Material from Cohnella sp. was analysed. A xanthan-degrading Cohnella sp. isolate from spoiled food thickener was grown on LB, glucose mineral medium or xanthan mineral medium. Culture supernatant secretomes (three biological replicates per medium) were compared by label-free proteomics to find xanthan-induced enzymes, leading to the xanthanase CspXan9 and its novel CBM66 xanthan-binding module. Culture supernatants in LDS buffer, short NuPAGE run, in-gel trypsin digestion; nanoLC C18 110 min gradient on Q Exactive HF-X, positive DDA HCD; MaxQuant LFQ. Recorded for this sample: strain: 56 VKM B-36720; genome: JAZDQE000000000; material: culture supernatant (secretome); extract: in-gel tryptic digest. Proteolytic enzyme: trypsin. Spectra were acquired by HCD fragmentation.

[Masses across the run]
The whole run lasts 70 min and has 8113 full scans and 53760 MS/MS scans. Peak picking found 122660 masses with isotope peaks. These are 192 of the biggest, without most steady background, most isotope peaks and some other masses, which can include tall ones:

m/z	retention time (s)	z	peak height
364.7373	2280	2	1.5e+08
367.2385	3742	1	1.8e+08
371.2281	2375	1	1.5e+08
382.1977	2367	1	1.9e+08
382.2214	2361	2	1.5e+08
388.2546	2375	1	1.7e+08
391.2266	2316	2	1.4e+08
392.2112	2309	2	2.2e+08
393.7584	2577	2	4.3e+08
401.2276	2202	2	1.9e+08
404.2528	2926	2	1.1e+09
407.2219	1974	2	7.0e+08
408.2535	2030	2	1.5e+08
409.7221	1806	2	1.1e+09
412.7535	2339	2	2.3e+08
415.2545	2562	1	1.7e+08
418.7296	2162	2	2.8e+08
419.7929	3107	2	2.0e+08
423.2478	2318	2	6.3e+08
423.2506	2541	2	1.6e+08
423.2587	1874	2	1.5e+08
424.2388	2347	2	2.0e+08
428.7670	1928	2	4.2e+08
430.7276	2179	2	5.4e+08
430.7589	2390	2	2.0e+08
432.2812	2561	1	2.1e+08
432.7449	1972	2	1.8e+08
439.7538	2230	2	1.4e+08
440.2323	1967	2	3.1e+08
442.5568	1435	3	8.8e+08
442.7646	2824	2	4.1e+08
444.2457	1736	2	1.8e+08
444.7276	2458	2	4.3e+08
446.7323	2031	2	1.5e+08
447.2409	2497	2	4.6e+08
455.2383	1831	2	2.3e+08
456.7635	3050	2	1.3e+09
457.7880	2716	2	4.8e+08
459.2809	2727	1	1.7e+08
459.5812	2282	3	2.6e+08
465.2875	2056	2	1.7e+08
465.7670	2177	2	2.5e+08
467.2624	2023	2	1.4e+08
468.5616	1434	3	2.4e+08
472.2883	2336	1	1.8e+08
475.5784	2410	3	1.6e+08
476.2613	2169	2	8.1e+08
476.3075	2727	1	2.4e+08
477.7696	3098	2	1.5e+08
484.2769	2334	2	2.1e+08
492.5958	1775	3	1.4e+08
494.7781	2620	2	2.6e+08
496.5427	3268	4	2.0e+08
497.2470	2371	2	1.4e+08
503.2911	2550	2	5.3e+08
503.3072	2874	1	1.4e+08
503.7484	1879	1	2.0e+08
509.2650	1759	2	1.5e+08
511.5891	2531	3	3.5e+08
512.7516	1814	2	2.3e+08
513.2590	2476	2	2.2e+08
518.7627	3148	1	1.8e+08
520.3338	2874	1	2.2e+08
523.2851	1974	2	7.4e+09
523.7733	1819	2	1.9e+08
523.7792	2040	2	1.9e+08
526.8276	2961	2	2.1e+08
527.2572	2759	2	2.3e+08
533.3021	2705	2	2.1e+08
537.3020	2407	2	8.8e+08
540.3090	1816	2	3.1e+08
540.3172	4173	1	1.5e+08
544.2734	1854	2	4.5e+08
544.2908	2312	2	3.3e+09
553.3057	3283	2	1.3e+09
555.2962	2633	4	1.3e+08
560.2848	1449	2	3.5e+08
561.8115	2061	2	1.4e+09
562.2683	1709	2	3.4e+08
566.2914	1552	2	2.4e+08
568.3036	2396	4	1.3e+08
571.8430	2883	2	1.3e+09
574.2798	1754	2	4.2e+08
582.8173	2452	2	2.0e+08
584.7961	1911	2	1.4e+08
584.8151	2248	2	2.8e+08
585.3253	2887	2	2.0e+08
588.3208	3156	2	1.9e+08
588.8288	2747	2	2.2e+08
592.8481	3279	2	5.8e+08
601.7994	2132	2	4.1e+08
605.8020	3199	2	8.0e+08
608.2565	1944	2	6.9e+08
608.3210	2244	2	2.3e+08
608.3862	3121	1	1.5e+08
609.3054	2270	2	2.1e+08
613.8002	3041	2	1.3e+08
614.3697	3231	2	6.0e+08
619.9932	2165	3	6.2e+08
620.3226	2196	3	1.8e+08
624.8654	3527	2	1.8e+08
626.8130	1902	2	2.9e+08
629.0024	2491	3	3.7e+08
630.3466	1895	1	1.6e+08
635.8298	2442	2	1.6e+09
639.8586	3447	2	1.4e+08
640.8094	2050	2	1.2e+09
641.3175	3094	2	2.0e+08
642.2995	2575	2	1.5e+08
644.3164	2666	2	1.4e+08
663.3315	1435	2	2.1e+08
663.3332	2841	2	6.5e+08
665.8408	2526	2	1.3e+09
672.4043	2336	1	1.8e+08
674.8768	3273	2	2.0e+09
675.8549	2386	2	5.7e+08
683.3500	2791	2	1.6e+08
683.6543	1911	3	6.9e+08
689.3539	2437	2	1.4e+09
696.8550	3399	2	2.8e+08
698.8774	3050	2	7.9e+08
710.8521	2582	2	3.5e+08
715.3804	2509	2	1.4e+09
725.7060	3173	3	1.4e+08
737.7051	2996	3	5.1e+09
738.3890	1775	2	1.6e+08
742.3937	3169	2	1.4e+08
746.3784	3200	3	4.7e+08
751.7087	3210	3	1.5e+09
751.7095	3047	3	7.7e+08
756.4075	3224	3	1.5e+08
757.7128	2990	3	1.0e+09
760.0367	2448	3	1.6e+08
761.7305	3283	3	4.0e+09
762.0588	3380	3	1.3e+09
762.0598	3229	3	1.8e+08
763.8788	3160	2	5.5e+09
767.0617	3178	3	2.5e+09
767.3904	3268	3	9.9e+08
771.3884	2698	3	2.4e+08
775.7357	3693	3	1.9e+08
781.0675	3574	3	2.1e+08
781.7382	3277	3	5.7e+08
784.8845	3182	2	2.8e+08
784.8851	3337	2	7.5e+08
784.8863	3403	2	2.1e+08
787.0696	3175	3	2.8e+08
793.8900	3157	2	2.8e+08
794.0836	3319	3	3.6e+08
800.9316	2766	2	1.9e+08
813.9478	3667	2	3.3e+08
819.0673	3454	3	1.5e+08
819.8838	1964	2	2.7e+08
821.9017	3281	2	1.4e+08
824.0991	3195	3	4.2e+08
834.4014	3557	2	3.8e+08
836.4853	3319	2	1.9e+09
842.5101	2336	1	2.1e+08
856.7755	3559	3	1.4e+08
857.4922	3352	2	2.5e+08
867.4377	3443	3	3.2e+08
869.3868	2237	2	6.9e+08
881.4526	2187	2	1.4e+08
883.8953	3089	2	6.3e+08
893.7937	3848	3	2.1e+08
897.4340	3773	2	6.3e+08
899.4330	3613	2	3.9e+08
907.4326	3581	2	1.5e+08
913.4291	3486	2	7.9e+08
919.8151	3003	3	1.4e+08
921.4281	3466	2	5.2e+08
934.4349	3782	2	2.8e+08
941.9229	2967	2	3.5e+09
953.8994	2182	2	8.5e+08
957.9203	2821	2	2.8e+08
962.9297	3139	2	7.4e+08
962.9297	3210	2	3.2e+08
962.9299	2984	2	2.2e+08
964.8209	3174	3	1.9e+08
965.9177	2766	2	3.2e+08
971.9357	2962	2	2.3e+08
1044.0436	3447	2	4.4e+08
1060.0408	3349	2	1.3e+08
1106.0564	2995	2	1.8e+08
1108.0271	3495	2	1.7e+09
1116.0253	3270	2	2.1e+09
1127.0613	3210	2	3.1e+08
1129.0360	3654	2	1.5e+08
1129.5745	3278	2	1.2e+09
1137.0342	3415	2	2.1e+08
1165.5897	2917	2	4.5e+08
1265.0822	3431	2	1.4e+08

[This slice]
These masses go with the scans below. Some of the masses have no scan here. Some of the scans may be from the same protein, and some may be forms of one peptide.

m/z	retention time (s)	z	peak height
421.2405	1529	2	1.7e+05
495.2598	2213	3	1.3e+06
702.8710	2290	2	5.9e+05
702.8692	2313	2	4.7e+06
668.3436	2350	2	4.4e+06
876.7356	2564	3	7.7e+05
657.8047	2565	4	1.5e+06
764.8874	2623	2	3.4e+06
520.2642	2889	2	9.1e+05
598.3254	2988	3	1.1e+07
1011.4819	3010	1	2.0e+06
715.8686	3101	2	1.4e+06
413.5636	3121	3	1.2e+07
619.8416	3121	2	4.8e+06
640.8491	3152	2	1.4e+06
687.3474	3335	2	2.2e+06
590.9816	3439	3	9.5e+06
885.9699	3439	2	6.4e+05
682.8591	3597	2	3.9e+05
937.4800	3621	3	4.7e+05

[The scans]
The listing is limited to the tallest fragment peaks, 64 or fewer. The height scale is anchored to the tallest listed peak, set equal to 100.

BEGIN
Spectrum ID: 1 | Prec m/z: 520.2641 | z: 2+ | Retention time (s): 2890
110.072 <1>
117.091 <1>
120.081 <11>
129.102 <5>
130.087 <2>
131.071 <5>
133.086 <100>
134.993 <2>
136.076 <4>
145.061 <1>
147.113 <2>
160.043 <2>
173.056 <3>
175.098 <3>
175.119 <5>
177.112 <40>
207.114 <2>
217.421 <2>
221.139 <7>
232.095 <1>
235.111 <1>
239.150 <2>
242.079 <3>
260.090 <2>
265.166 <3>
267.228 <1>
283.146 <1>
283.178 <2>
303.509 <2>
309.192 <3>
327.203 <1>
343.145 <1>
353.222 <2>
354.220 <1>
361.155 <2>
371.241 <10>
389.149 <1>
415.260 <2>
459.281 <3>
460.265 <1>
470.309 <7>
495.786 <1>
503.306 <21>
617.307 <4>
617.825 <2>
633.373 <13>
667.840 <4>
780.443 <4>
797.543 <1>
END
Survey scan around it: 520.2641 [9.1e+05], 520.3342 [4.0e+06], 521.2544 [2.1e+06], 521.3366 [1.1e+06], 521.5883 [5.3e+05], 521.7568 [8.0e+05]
Match: DGSFYVPVR, 99%
Source protein: Stalk domain-containing protein (KB449_08190, A0ABT6TGJ7, Cohnella hashimotonis)
Labelled peaks: Imm-F 120.081; Imm-Y 136.076; a2+ 145.061; b2+ 173.056; y1+ 175.119; a3+ 232.095; b3-H2O+ 242.079; b3+ 260.090; y3+ 371.241; b4-H2O+ 389.149; y4+ 470.309; y5+ 633.373; y6+ 780.443

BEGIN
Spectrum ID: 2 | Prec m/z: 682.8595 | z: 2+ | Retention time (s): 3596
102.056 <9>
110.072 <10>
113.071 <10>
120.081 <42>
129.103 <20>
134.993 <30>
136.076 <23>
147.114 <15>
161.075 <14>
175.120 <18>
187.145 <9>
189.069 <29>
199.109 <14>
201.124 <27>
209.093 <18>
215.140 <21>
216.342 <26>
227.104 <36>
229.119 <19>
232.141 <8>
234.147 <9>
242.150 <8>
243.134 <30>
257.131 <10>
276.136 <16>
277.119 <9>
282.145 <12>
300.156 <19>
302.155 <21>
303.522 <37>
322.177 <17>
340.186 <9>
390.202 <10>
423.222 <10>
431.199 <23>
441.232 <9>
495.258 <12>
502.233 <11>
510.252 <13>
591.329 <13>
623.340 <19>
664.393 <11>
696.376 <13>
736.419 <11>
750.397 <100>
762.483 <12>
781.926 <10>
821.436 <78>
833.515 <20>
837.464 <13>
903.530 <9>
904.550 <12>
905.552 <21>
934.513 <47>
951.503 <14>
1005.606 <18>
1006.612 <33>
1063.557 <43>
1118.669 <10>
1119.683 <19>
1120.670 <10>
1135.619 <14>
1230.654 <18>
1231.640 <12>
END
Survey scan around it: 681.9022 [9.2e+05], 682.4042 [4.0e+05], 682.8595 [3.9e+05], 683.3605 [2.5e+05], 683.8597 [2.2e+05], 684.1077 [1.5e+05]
Match: GMIEIAPLAYMR, 99%
Source protein: PhoH-like protein (KB449_16705, A0ABT6TIS9, Cohnella hashimotonis)
Labelled peaks: Imm-E 102.056; Imm-Y 136.076; a2+ 161.075; y1+ 175.120; b2+ 189.069; b3+ 302.155; b4+ 431.199; y6+ 750.397; y7+ 821.436; y8+ 934.513; y9+ 1063.557
Likely interfering peptide: EVALNTIIFMGR (2+, m/z 682.38): b2+ 229.119; y2+ 232.141; b3+ 300.156; y4+ 510.252; y6+ 736.419; y7+ 837.464; y8+ 951.503

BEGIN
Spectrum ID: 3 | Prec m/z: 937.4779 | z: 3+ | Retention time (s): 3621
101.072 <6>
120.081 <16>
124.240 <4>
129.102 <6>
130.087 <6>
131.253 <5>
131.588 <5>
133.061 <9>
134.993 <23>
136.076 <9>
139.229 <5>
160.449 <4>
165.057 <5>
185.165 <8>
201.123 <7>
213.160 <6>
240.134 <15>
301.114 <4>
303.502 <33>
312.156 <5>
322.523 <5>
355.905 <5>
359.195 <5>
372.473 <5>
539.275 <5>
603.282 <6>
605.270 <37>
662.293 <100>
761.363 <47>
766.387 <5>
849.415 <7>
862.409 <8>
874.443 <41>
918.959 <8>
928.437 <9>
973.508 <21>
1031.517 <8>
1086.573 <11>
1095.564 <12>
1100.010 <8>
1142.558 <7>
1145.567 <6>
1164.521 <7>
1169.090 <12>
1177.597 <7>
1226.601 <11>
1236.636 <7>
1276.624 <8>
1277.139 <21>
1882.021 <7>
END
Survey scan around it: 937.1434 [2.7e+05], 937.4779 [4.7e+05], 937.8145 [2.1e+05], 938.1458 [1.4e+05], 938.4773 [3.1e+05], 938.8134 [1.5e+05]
Match: ASVTDFNLDIQDKEFLVLVGPSGC[+57.0215]GK as its M+1 isotope, 50%; or ASVTDFN[+0.9840]LDIQDKEFLVLVGPSGC[+57.0215]GK, 35%; or ASVTDFNLDIQ[+0.9840]DKEFLVLVGPSGC[+57.0215]GK, 5%
Deamidation and a 13C precursor both add about 1 Da.
Source protein: a variant or close relative of Sn-glycerol-3-phosphate ABC transporter ATP-binding protein UgpC (ugpC, A0ABT6TPR2, Cohnella hashimotonis)
Labelled peaks, assuming the first: Imm-Q 101.072; Imm-F 120.081; y1-H2O+ 129.102; y1-NH3+ 130.087; internal LV-CO 185.165; internal VT 201.123; internal LV 213.160; b3-H2O+ 240.134; b4+ 359.195; b6-H2O+ 603.282; y6+ 605.270; y7+ 662.293; y8+ 761.363; b15++ 862.409; y9+ 874.443; b16++ 918.959; y10+ 973.508; y20-NH3++ 1086.573; y23++ 1276.624

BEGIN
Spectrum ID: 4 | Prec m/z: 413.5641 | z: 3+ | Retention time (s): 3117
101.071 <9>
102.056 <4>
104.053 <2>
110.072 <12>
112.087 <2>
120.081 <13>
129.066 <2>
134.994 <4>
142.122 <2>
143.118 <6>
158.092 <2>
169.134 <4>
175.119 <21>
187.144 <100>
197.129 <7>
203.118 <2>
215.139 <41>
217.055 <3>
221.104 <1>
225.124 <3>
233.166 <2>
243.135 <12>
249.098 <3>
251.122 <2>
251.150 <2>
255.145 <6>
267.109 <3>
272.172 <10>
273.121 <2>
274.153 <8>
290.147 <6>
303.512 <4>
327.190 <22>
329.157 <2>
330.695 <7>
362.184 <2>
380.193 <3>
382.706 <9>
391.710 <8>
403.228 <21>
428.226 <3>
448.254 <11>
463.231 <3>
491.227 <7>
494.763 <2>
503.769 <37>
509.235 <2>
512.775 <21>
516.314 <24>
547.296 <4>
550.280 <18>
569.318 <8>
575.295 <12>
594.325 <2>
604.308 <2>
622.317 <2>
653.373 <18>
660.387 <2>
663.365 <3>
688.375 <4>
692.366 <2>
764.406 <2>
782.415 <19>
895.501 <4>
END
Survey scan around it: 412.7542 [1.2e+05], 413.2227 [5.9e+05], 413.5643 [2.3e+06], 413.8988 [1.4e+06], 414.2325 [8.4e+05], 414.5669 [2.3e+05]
Match: TLEIEHLLDR, 99%
Source protein: Sn-glycerol-3-phosphate ABC transporter ATP-binding protein UgpC (ugpC, A0ABT6TPR2, Cohnella hashimotonis)
Labelled peaks: Imm-E 102.056; Imm-H 110.072; Imm-R-NH3 112.087; y1-NH3+ 158.092; y1+ 175.119; a2+ 187.144; b2-H2O+ 197.129; b2+ 215.139; internal LE-H2O 225.124; internal LE 243.135; internal EH-H2O 249.098; internal HL 251.150; internal EH 267.109; y2-NH3+ 273.121; y2+ 290.147; y5++ 327.190; b6++ 362.184; internal IEH 380.193; y6-H2O++ 382.706; y6++ 391.710; y3+ 403.228; y7++ 448.254; y8-H2O++ 503.769; internal EIEH 509.235; y8++ 512.775; y4+ 516.314; y9++ 569.318; y5+ 653.373; y6-H2O+ 764.406; y6+ 782.415; y7+ 895.501
Likely interfering peptide: GDRVFIFMPR (3+, m/z 413.22): y2+ 272.172; b3+ 329.157; b4+ 428.226; y4+ 550.280; b5+ 575.295; y5+ 663.365; b6+ 688.375

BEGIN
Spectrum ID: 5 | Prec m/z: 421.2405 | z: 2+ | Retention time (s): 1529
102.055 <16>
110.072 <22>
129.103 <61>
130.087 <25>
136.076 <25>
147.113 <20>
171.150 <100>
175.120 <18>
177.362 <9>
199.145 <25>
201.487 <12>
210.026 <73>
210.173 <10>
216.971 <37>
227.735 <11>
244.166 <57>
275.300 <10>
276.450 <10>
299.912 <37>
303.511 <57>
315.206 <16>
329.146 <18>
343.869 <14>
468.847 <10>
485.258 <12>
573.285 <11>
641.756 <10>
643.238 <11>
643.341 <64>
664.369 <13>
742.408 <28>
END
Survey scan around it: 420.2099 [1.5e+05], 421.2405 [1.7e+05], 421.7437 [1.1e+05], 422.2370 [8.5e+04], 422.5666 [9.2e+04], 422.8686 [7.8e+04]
Match: VVNDVAPK, 90%
Source protein: Sn-glycerol-3-phosphate ABC transporter ATP-binding protein UgpC (ugpC, A0ABT6TPR2, Cohnella hashimotonis)
Labelled peaks: y1-H2O+ 129.103; y1-NH3+ 130.087; y1+ 147.113; a2+ 171.150; b2+ 199.145; y2+ 244.166; y3+ 315.206; internal VND 329.146; y6+ 643.341; y7+ 742.408

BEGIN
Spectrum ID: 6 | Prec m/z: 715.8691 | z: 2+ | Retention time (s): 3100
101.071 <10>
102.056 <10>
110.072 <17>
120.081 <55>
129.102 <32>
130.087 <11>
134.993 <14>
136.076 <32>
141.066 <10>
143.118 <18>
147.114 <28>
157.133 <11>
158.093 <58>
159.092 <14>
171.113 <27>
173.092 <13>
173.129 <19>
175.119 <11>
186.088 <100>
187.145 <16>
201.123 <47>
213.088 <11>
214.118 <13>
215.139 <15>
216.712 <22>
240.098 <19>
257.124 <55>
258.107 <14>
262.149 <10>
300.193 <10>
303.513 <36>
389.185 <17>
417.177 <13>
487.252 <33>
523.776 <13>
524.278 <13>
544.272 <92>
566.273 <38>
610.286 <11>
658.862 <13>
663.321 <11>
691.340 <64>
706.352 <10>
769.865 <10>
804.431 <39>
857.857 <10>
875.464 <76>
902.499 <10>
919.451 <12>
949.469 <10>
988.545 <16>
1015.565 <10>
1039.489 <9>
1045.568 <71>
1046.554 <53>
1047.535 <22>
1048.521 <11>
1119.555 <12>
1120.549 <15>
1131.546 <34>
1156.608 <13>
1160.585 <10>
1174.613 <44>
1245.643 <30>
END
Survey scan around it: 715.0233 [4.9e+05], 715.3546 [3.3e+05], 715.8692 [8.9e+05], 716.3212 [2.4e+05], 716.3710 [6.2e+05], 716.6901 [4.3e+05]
Match: NAAEGLALFGPQDK, 99%
Source protein: PhoH-like protein (KB449_16705, A0ABT6TIS9, Cohnella hashimotonis)
Labelled peaks: Imm-Q 101.071; Imm-E 102.056; Imm-F 120.081; y1-H2O+ 129.102; y1-NH3+ 130.087; internal GL-CO 143.118; y1+ 147.114; a2+ 158.093; internal GL 171.113; b2+ 186.088; b3-NH3+ 240.098; b3+ 257.124; internal AEG 258.107; y4+ 487.252; y5+ 544.272; b7-NH3+ 610.286; y6+ 691.340; y7+ 804.431; y8+ 875.464; y9+ 988.545; y10+ 1045.568; y11-H2O+ 1156.608; y11+ 1174.613; y12+ 1245.643

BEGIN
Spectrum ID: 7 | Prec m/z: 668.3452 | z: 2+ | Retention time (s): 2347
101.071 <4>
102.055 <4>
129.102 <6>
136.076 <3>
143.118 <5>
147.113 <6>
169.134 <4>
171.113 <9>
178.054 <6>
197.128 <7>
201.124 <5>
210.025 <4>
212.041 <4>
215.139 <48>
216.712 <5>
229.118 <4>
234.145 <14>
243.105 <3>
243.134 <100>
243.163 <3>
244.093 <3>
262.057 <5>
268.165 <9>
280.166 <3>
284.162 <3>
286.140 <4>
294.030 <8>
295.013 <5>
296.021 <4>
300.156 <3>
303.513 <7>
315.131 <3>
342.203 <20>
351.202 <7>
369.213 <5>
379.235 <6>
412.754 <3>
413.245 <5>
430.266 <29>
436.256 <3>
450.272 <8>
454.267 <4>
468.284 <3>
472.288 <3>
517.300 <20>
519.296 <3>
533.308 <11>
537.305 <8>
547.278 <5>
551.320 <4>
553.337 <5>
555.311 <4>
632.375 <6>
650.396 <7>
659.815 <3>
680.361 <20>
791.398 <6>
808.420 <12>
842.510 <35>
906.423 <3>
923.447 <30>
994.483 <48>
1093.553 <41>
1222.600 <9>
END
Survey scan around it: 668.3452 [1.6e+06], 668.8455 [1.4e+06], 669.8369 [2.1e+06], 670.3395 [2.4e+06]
Match: IEVADQYSPVSK, 99%
Source protein: Stalk domain-containing protein (KB449_04180, A0ABT6TE67, Cohnella hashimotonis)
Labelled peaks: Imm-Q 101.071; Imm-E 102.055; y1-H2O+ 129.102; Imm-Y 136.076; internal VA-CO 143.118; y1+ 147.113; internal PV-CO 169.134; internal VA 171.113; internal PV 197.128; internal EV-CO 201.124; a2+ 215.139; internal EV 229.118; y2+ 234.145; b2+ 243.134; internal DQ 244.093; internal SPV 284.162; internal VAD 286.140; internal EVA 300.156; internal ADQ 315.131; b3+ 342.203; y4+ 430.266; y5+ 517.300; y10++ 547.278; y6+ 680.361; y7-NH3+ 791.398; y7+ 808.420; b8+ 906.423; y8+ 923.447; y9+ 994.483; y10+ 1093.553; y11+ 1222.600

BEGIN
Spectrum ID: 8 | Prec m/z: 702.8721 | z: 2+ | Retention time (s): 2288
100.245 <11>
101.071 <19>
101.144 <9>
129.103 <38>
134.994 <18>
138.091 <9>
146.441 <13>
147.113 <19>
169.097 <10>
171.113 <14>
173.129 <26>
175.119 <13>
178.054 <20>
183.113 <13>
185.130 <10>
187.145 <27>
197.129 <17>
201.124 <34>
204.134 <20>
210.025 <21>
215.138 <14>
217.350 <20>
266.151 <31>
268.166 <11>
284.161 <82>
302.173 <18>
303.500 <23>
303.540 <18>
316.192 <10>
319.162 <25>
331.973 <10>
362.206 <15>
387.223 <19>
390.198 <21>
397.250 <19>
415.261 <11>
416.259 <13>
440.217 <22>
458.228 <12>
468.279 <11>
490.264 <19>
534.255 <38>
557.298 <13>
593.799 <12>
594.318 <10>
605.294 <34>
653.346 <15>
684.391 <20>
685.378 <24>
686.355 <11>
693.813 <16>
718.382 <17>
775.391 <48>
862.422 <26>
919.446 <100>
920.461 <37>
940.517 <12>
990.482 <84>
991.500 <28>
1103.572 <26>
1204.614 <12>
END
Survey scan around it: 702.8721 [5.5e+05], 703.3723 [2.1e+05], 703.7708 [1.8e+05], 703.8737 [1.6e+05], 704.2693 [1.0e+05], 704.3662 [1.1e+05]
Match: VTTLAGSGLAGSADGK, 99%
Source protein: Stalk domain-containing protein (KB449_08190, A0ABT6TGJ7, Cohnella hashimotonis)
Labelled peaks: y1-H2O+ 129.103; y1+ 147.113; internal GL 171.113; a2+ 173.129; b2-H2O+ 183.113; internal LA 185.130; internal TL-CO 187.145; internal TL-H2O 197.129; b2+ 201.124; y2+ 204.134; internal TL 215.138; b3-H2O+ 284.161; b3+ 302.173; y3+ 319.162; internal TTLA 387.223; y4+ 390.198; b4-H2O+ 397.250; b4+ 415.261; b5-H2O+ 468.279; y6+ 534.255; y14-H2O++ 593.799; y7+ 605.294; y15++ 653.346; y8+ 718.382; y9+ 775.391; y10+ 862.422; y11+ 919.446; y12+ 990.482; y13+ 1103.572; y14+ 1204.614

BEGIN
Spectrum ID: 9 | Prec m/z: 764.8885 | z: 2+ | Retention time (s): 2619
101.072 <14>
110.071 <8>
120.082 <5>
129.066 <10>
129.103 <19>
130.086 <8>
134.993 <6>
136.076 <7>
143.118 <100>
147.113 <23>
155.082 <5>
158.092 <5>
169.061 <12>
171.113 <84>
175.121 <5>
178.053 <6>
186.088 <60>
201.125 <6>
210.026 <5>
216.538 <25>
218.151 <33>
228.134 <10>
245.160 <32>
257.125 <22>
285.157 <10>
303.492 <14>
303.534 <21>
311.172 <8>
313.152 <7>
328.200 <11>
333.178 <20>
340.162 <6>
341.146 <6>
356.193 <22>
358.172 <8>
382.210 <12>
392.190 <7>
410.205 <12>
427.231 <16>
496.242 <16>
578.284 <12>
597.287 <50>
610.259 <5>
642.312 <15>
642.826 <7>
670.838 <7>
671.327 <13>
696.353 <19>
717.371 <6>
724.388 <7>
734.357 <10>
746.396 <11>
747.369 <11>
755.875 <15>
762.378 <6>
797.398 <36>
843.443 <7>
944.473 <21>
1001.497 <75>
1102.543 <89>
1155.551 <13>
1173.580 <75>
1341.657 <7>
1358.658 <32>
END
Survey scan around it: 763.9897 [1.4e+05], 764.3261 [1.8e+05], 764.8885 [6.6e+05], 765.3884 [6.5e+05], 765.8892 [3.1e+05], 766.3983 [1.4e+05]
Match: AVGQATGFTVTYDAK, 99%
Source protein: Stalk domain-containing protein (KB449_08190, A0ABT6TGJ7, Cohnella hashimotonis)
Labelled peaks: Imm-Q 101.072; Imm-F 120.082; y1-H2O+ 129.103; y1-NH3+ 130.086; Imm-Y 136.076; a2+ 143.118; y1+ 147.113; internal GQ-CO 158.092; b2+ 171.113; internal GQ 186.088; y2-NH3+ 201.125; y2+ 218.151; b3+ 228.134; internal GQA 257.125; internal VGQ 285.157; a4+ 328.200; y3+ 333.178; b4+ 356.193; internal GQAT 358.172; b5-NH3+ 410.205; b5+ 427.231; y4+ 496.242; y11-H2O++ 578.284; y5+ 597.287; y12-H2O++ 642.312; y13-NH3++ 671.327; y6+ 696.353; parent-H2O++ 755.875; y7+ 797.398; y8+ 944.473; y9+ 1001.497; y10+ 1102.543; y11+ 1173.580; y13+ 1358.658

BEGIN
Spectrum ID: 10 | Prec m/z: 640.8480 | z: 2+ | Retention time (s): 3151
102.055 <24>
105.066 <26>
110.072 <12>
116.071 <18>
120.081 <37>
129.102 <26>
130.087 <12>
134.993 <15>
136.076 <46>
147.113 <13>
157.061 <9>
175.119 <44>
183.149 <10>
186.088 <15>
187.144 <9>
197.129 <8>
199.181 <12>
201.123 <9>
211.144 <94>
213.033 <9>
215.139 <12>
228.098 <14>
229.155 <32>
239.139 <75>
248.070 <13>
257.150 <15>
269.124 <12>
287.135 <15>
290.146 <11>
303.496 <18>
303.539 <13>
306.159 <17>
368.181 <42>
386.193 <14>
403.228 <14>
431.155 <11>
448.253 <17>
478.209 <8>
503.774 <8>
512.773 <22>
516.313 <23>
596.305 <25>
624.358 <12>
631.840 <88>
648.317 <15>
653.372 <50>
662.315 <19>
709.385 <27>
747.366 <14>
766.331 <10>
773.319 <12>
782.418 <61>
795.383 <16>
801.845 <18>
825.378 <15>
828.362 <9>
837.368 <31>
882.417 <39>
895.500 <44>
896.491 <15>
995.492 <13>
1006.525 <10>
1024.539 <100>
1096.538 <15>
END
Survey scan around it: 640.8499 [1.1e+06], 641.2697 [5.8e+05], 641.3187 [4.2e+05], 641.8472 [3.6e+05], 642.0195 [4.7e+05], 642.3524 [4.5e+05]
Relative to scan 4, the neutral mass is about 42.01 Da heavier. Recurring here: that scan's y2+, y3+, y4+, y5+, y6+, y7+, y7++ and y8++. Moved by the same mass: scan 4's b2+ to 257.150.
Match: [+42.0106]-TLEIEHLLDR, 75%
Source protein: Sn-glycerol-3-phosphate ABC transporter ATP-binding protein UgpC (ugpC, A0ABT6TPR2, Cohnella hashimotonis), if the peptide is right
Labelled peaks: Imm-E 102.055; Imm-H 110.072; a1+ 116.071; y1+ 175.119; a2+ 229.155; b2-H2O+ 239.139; b2+ 257.150; y2+ 290.146; b3-H2O+ 368.181; b3+ 386.193; y3+ 403.228; y7++ 448.253; y8-H2O++ 503.774; y8++ 512.773; y4+ 516.313; parent-H2O++ 631.840; y5+ 653.372; b6-H2O+ 747.366; y6+ 782.418; y7+ 895.500; y8-H2O+ 1006.525; y8+ 1024.539

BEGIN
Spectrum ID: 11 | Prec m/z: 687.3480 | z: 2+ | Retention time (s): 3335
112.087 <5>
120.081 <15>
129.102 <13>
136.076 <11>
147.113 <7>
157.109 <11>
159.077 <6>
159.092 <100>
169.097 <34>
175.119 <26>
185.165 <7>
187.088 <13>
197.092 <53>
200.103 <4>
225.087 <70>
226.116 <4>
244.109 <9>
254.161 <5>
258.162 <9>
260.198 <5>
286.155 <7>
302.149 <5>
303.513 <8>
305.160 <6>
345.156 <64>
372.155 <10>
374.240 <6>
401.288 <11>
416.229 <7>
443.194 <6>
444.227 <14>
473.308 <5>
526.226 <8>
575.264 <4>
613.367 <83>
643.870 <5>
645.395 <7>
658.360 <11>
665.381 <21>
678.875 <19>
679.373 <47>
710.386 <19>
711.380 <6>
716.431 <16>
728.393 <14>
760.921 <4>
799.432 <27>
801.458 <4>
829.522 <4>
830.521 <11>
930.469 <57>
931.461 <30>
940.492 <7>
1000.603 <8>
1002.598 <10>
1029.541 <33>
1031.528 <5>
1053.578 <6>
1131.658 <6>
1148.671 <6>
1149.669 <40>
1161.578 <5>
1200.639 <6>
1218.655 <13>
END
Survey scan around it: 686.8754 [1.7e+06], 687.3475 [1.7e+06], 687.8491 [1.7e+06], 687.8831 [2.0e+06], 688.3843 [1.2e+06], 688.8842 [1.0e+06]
Match: TGWVMADPEIVR, 99%
Source protein: 2-aminoadipate transaminase (DFP98_11835, A0A3D9IXN7, Cohnella phaseoli)
Labelled peaks: Imm-R-NH3 112.087; y1-H2O+ 157.109; b2+ 159.077; Imm-W 159.092; y1+ 175.119; internal GW 244.109; internal WV-CO 258.162; internal WV 286.155; b3+ 345.156; a4+ 416.229; b4+ 444.227; b5+ 575.264; y5+ 613.367; y6-H2O+ 710.386; y6+ 728.393; y7+ 799.432; y8+ 930.469; y9+ 1029.541

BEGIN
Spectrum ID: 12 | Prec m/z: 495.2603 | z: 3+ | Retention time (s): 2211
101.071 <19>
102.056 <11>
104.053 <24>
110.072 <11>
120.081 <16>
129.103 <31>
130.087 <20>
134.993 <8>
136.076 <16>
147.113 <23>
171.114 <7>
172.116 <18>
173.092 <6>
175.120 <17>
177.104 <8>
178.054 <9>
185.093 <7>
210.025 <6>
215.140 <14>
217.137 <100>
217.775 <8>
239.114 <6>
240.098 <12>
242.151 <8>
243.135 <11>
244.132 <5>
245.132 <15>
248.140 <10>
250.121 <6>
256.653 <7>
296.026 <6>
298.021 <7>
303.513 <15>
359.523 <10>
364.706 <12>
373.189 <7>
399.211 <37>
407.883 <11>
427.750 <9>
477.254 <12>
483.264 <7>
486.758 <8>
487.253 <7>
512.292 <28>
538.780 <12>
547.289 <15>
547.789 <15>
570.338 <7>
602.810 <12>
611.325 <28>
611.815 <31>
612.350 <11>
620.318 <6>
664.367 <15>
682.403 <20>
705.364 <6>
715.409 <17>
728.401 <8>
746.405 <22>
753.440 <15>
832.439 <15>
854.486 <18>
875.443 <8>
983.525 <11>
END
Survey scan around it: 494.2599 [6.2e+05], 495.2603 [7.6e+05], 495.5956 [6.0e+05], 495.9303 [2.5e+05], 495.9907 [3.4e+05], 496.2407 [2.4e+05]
Match: MIQQETAAVIHSR, 99%
Source protein: PhoH-like protein (KB449_16705, A0ABT6TIS9, Cohnella hashimotonis)
Labelled peaks: Imm-Q 101.071; Imm-E 102.056; Imm-M 104.053; Imm-H 110.072; internal AV 171.114; internal TA 173.092; y1+ 175.120; a2+ 217.137; internal IQ 242.151; internal TAA 244.132; b2+ 245.132; y4-NH3++ 248.140; y4++ 256.653; b3+ 373.189; y3+ 399.211; y8++ 427.750; y9-H2O++ 483.264; y4+ 512.292; y10-H2O++ 547.289; y10-NH3++ 547.789; b11-H2O++ 602.810; y11-H2O++ 611.325; b11++ 611.815; y11++ 620.318; y6+ 682.403; y7+ 753.440; y8+ 854.486; y9+ 983.525

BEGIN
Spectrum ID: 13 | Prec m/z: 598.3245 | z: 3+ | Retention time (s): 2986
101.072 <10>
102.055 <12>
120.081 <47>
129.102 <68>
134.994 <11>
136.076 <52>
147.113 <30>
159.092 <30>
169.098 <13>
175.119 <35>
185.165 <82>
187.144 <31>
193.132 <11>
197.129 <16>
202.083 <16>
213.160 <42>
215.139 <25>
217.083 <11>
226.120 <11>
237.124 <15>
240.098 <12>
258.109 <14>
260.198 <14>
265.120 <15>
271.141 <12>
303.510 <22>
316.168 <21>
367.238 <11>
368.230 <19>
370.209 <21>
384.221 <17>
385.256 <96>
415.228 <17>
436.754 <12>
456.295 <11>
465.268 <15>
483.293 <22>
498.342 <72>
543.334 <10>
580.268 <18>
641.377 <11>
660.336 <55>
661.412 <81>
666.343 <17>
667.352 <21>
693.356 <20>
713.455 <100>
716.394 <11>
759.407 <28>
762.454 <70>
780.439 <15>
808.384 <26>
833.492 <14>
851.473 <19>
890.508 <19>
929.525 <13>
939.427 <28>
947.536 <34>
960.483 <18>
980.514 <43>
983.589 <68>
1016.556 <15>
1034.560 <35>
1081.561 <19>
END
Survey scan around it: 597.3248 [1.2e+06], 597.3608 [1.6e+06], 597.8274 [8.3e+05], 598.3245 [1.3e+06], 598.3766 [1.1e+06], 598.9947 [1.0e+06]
Match: no confident match

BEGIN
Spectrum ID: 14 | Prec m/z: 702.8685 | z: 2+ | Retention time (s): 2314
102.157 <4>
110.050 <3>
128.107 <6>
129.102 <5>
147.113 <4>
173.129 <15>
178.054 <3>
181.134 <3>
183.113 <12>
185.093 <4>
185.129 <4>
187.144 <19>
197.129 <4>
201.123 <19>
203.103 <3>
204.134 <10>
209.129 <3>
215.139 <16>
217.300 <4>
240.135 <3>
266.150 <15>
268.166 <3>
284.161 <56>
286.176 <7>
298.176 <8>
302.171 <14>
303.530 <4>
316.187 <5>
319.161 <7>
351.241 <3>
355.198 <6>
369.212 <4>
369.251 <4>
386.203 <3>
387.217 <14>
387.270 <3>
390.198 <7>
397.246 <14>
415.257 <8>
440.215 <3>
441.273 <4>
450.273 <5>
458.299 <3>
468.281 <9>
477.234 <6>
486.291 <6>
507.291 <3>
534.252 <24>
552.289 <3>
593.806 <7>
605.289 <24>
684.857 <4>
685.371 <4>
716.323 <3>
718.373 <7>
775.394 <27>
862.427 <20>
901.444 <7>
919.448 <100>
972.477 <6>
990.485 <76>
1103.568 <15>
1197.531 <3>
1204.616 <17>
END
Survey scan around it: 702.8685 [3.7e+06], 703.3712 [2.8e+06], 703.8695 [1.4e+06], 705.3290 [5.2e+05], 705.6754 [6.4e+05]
Same precursor as scan 8 and at about the same time. Recurring here: scan 8's y7+, y8+, y9+, y10+, y11+, y12+, y13+ and y14+.
Match: VTTLAGSGLAGSADGK, 99%
Source protein: Stalk domain-containing protein (KB449_08190, A0ABT6TGJ7, Cohnella hashimotonis)
Labelled peaks: y1-H2O+ 129.102; y1+ 147.113; a2+ 173.129; b2-H2O+ 183.113; internal TT-H2O 185.093; internal LA 185.129; internal TL-CO 187.144; internal TL-H2O 197.129; b2+ 201.123; internal TT 203.103; y2+ 204.134; internal TL 215.139; internal TLA-H2O 268.166; b3-H2O+ 284.161; internal TLA 286.176; internal TTL-H2O 298.176; b3+ 302.171; internal TTL 316.187; y3+ 319.161; y4+ 390.198; b4-H2O+ 397.246; b4+ 415.257; a5+ 458.299; b5-H2O+ 468.281; y5+ 477.234; b5+ 486.291; y6+ 534.252; y13++ 552.289; y14-H2O++ 593.806; y7+ 605.289; y8+ 718.373; y9+ 775.394; y10+ 862.427; y11-H2O+ 901.444; y11+ 919.448; y12-H2O+ 972.477; y12+ 990.485; y13+ 1103.568; y14+ 1204.616

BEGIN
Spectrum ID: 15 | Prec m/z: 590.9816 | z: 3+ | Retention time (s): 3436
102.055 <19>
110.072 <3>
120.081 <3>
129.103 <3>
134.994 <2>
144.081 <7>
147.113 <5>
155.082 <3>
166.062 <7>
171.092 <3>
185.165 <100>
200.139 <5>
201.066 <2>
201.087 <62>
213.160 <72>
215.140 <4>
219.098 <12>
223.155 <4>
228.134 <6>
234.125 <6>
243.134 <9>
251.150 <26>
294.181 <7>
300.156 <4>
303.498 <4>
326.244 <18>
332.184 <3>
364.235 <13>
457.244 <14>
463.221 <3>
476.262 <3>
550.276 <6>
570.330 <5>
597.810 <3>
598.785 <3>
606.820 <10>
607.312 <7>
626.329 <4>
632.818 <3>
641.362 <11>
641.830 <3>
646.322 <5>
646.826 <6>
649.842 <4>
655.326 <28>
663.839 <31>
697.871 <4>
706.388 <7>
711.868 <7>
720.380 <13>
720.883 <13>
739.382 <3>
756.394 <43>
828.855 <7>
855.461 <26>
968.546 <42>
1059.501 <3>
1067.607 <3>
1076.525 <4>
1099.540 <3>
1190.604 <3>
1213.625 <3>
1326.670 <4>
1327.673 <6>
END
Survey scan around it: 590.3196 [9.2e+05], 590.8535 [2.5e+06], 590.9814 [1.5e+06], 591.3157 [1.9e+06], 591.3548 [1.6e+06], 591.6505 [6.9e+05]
Match: IHIFDKDTELNILEA, 99%
Source protein: Sn-glycerol-3-phosphate ABC transporter ATP-binding protein UgpC (ugpC, A0ABT6TPR2, Cohnella hashimotonis)
Labelled peaks: Imm-E 102.055; Imm-H 110.072; Imm-F 120.081; y2-H2O+ 201.087; y2+ 219.098; a2+ 223.155; b2+ 251.150; y3+ 332.184; b3+ 364.235; b9++ 550.276; b10-H2O++ 597.810; b10++ 606.820; b5+ 626.329; b11-NH3++ 655.326; b11++ 663.839; b12-NH3++ 711.868; b12++ 720.380; b12++ iso1 720.883; b9+ 1099.540; b11+ 1326.670; b11+ iso1 1327.673

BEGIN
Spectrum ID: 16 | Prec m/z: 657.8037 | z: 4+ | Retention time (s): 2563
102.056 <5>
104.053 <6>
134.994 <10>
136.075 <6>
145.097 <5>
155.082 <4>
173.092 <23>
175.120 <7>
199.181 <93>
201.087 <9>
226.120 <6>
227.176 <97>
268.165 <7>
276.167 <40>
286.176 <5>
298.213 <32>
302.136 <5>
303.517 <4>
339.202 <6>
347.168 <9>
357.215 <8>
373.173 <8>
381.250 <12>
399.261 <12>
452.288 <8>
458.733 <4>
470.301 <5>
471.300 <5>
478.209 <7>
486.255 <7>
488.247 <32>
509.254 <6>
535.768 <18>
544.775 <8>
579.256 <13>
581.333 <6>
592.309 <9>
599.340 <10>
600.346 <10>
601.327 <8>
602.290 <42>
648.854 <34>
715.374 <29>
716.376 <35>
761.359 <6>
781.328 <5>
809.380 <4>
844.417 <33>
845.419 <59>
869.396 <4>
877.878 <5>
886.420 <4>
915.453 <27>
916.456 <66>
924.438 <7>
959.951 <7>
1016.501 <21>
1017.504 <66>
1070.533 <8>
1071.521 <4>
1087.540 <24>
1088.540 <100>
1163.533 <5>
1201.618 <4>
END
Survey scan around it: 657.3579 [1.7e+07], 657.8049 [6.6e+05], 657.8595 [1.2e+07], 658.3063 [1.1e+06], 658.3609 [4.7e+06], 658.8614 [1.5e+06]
Match: RLETTC[+57.0215]IYVTHDQTEAMTMGDR, 90%
Source protein: Sn-glycerol-3-phosphate ABC transporter ATP-binding protein UgpC (ugpC, A0ABT6TPR2, Cohnella hashimotonis)
Labelled peaks: Imm-E 102.056; Imm-M 104.053; Imm-Y 136.075; y1+ 175.120; y3+ 347.168; y4+ 478.209; y5+ 579.256; b5+ 601.327; b6+ 761.359; y7+ 781.328; b13++ 809.380; y15++ 877.878; b15++ 924.438; b16++ 959.951
Likely interfering peptide: LLATAEINPDTR (2+, m/z 657.36): b2+ 227.176; y2+ 276.167; b3+ 298.213; b4+ 399.261; b5+ 470.301; y4+ 488.247; b6+ 599.340; y5+ 602.290; y6+ 715.374; y7+ 844.417; y8+ 915.453; y9+ 1016.501; y10+ 1087.540

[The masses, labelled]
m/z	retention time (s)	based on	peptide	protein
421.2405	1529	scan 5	VVNDVAPK	ugpC
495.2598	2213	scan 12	MIQQETAAVIHSR	PhoH-like protein (A0ABT6TIS9)
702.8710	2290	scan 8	VTTLAGSGLAGSADGK	Stalk domain-containing protein (A0ABT6TGJ7)
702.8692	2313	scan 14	VTTLAGSGLAGSADGK	Stalk domain-containing protein (A0ABT6TGJ7)
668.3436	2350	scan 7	IEVADQYSPVSK	Stalk domain-containing protein (A0ABT6TE67)
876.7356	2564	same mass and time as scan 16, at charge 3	RLETTC[+57.0215]IYVTHDQTEAMTMGDR	ugpC
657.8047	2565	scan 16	RLETTC[+57.0215]IYVTHDQTEAMTMGDR	ugpC
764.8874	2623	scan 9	AVGQATGFTVTYDAK	Stalk domain-containing protein (A0ABT6TGJ7)
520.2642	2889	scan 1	DGSFYVPVR	Stalk domain-containing protein (A0ABT6TGJ7)
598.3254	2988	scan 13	unknown	-
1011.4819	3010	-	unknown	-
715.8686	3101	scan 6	NAAEGLALFGPQDK	PhoH-like protein (A0ABT6TIS9)
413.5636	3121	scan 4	TLEIEHLLDR	ugpC
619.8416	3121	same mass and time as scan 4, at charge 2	TLEIEHLLDR	ugpC
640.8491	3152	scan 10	[+42.0106]-TLEIEHLLDR (uncertain)	ugpC, if the peptide is right
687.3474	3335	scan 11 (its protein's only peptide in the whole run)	TGWVMADPEIVR	2-aminoadipate transaminase (A0A3D9IXN7) (rests on one peptide)
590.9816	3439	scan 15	IHIFDKDTELNILEA	ugpC
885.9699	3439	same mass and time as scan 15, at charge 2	IHIFDKDTELNILEA	ugpC
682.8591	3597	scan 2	GMIEIAPLAYMR	PhoH-like protein (A0ABT6TIS9)
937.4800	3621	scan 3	ASVTDFNLDIQDKEFLVLVGPSGC[+57.0215]GK as its M+1 isotope (uncertain)	a variant or close relative of ugpC

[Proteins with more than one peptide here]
- Scans 1, 8, 9 and 14: 3 peptides of Stalk domain-containing protein (KB449_08190, A0ABT6TGJ7, Cohnella hashimotonis). These scans cover residues 157-172, 434-448 and 491-499 of its 525 residues.
- Scans 2, 6 and 12: 3 peptides of PhoH-like protein (KB449_16705, A0ABT6TIS9, Cohnella hashimotonis). These scans cover residues 14-27, 31-43 and 214-225 of its 323 residues.
- Scans 3, 4, 5, 15 and 16: 5 peptides of Sn-glycerol-3-phosphate ABC transporter ATP-binding protein UgpC (ugpC, A0ABT6TPR2, Cohnella hashimotonis) or of its close relatives. Scan 10 may belong here too.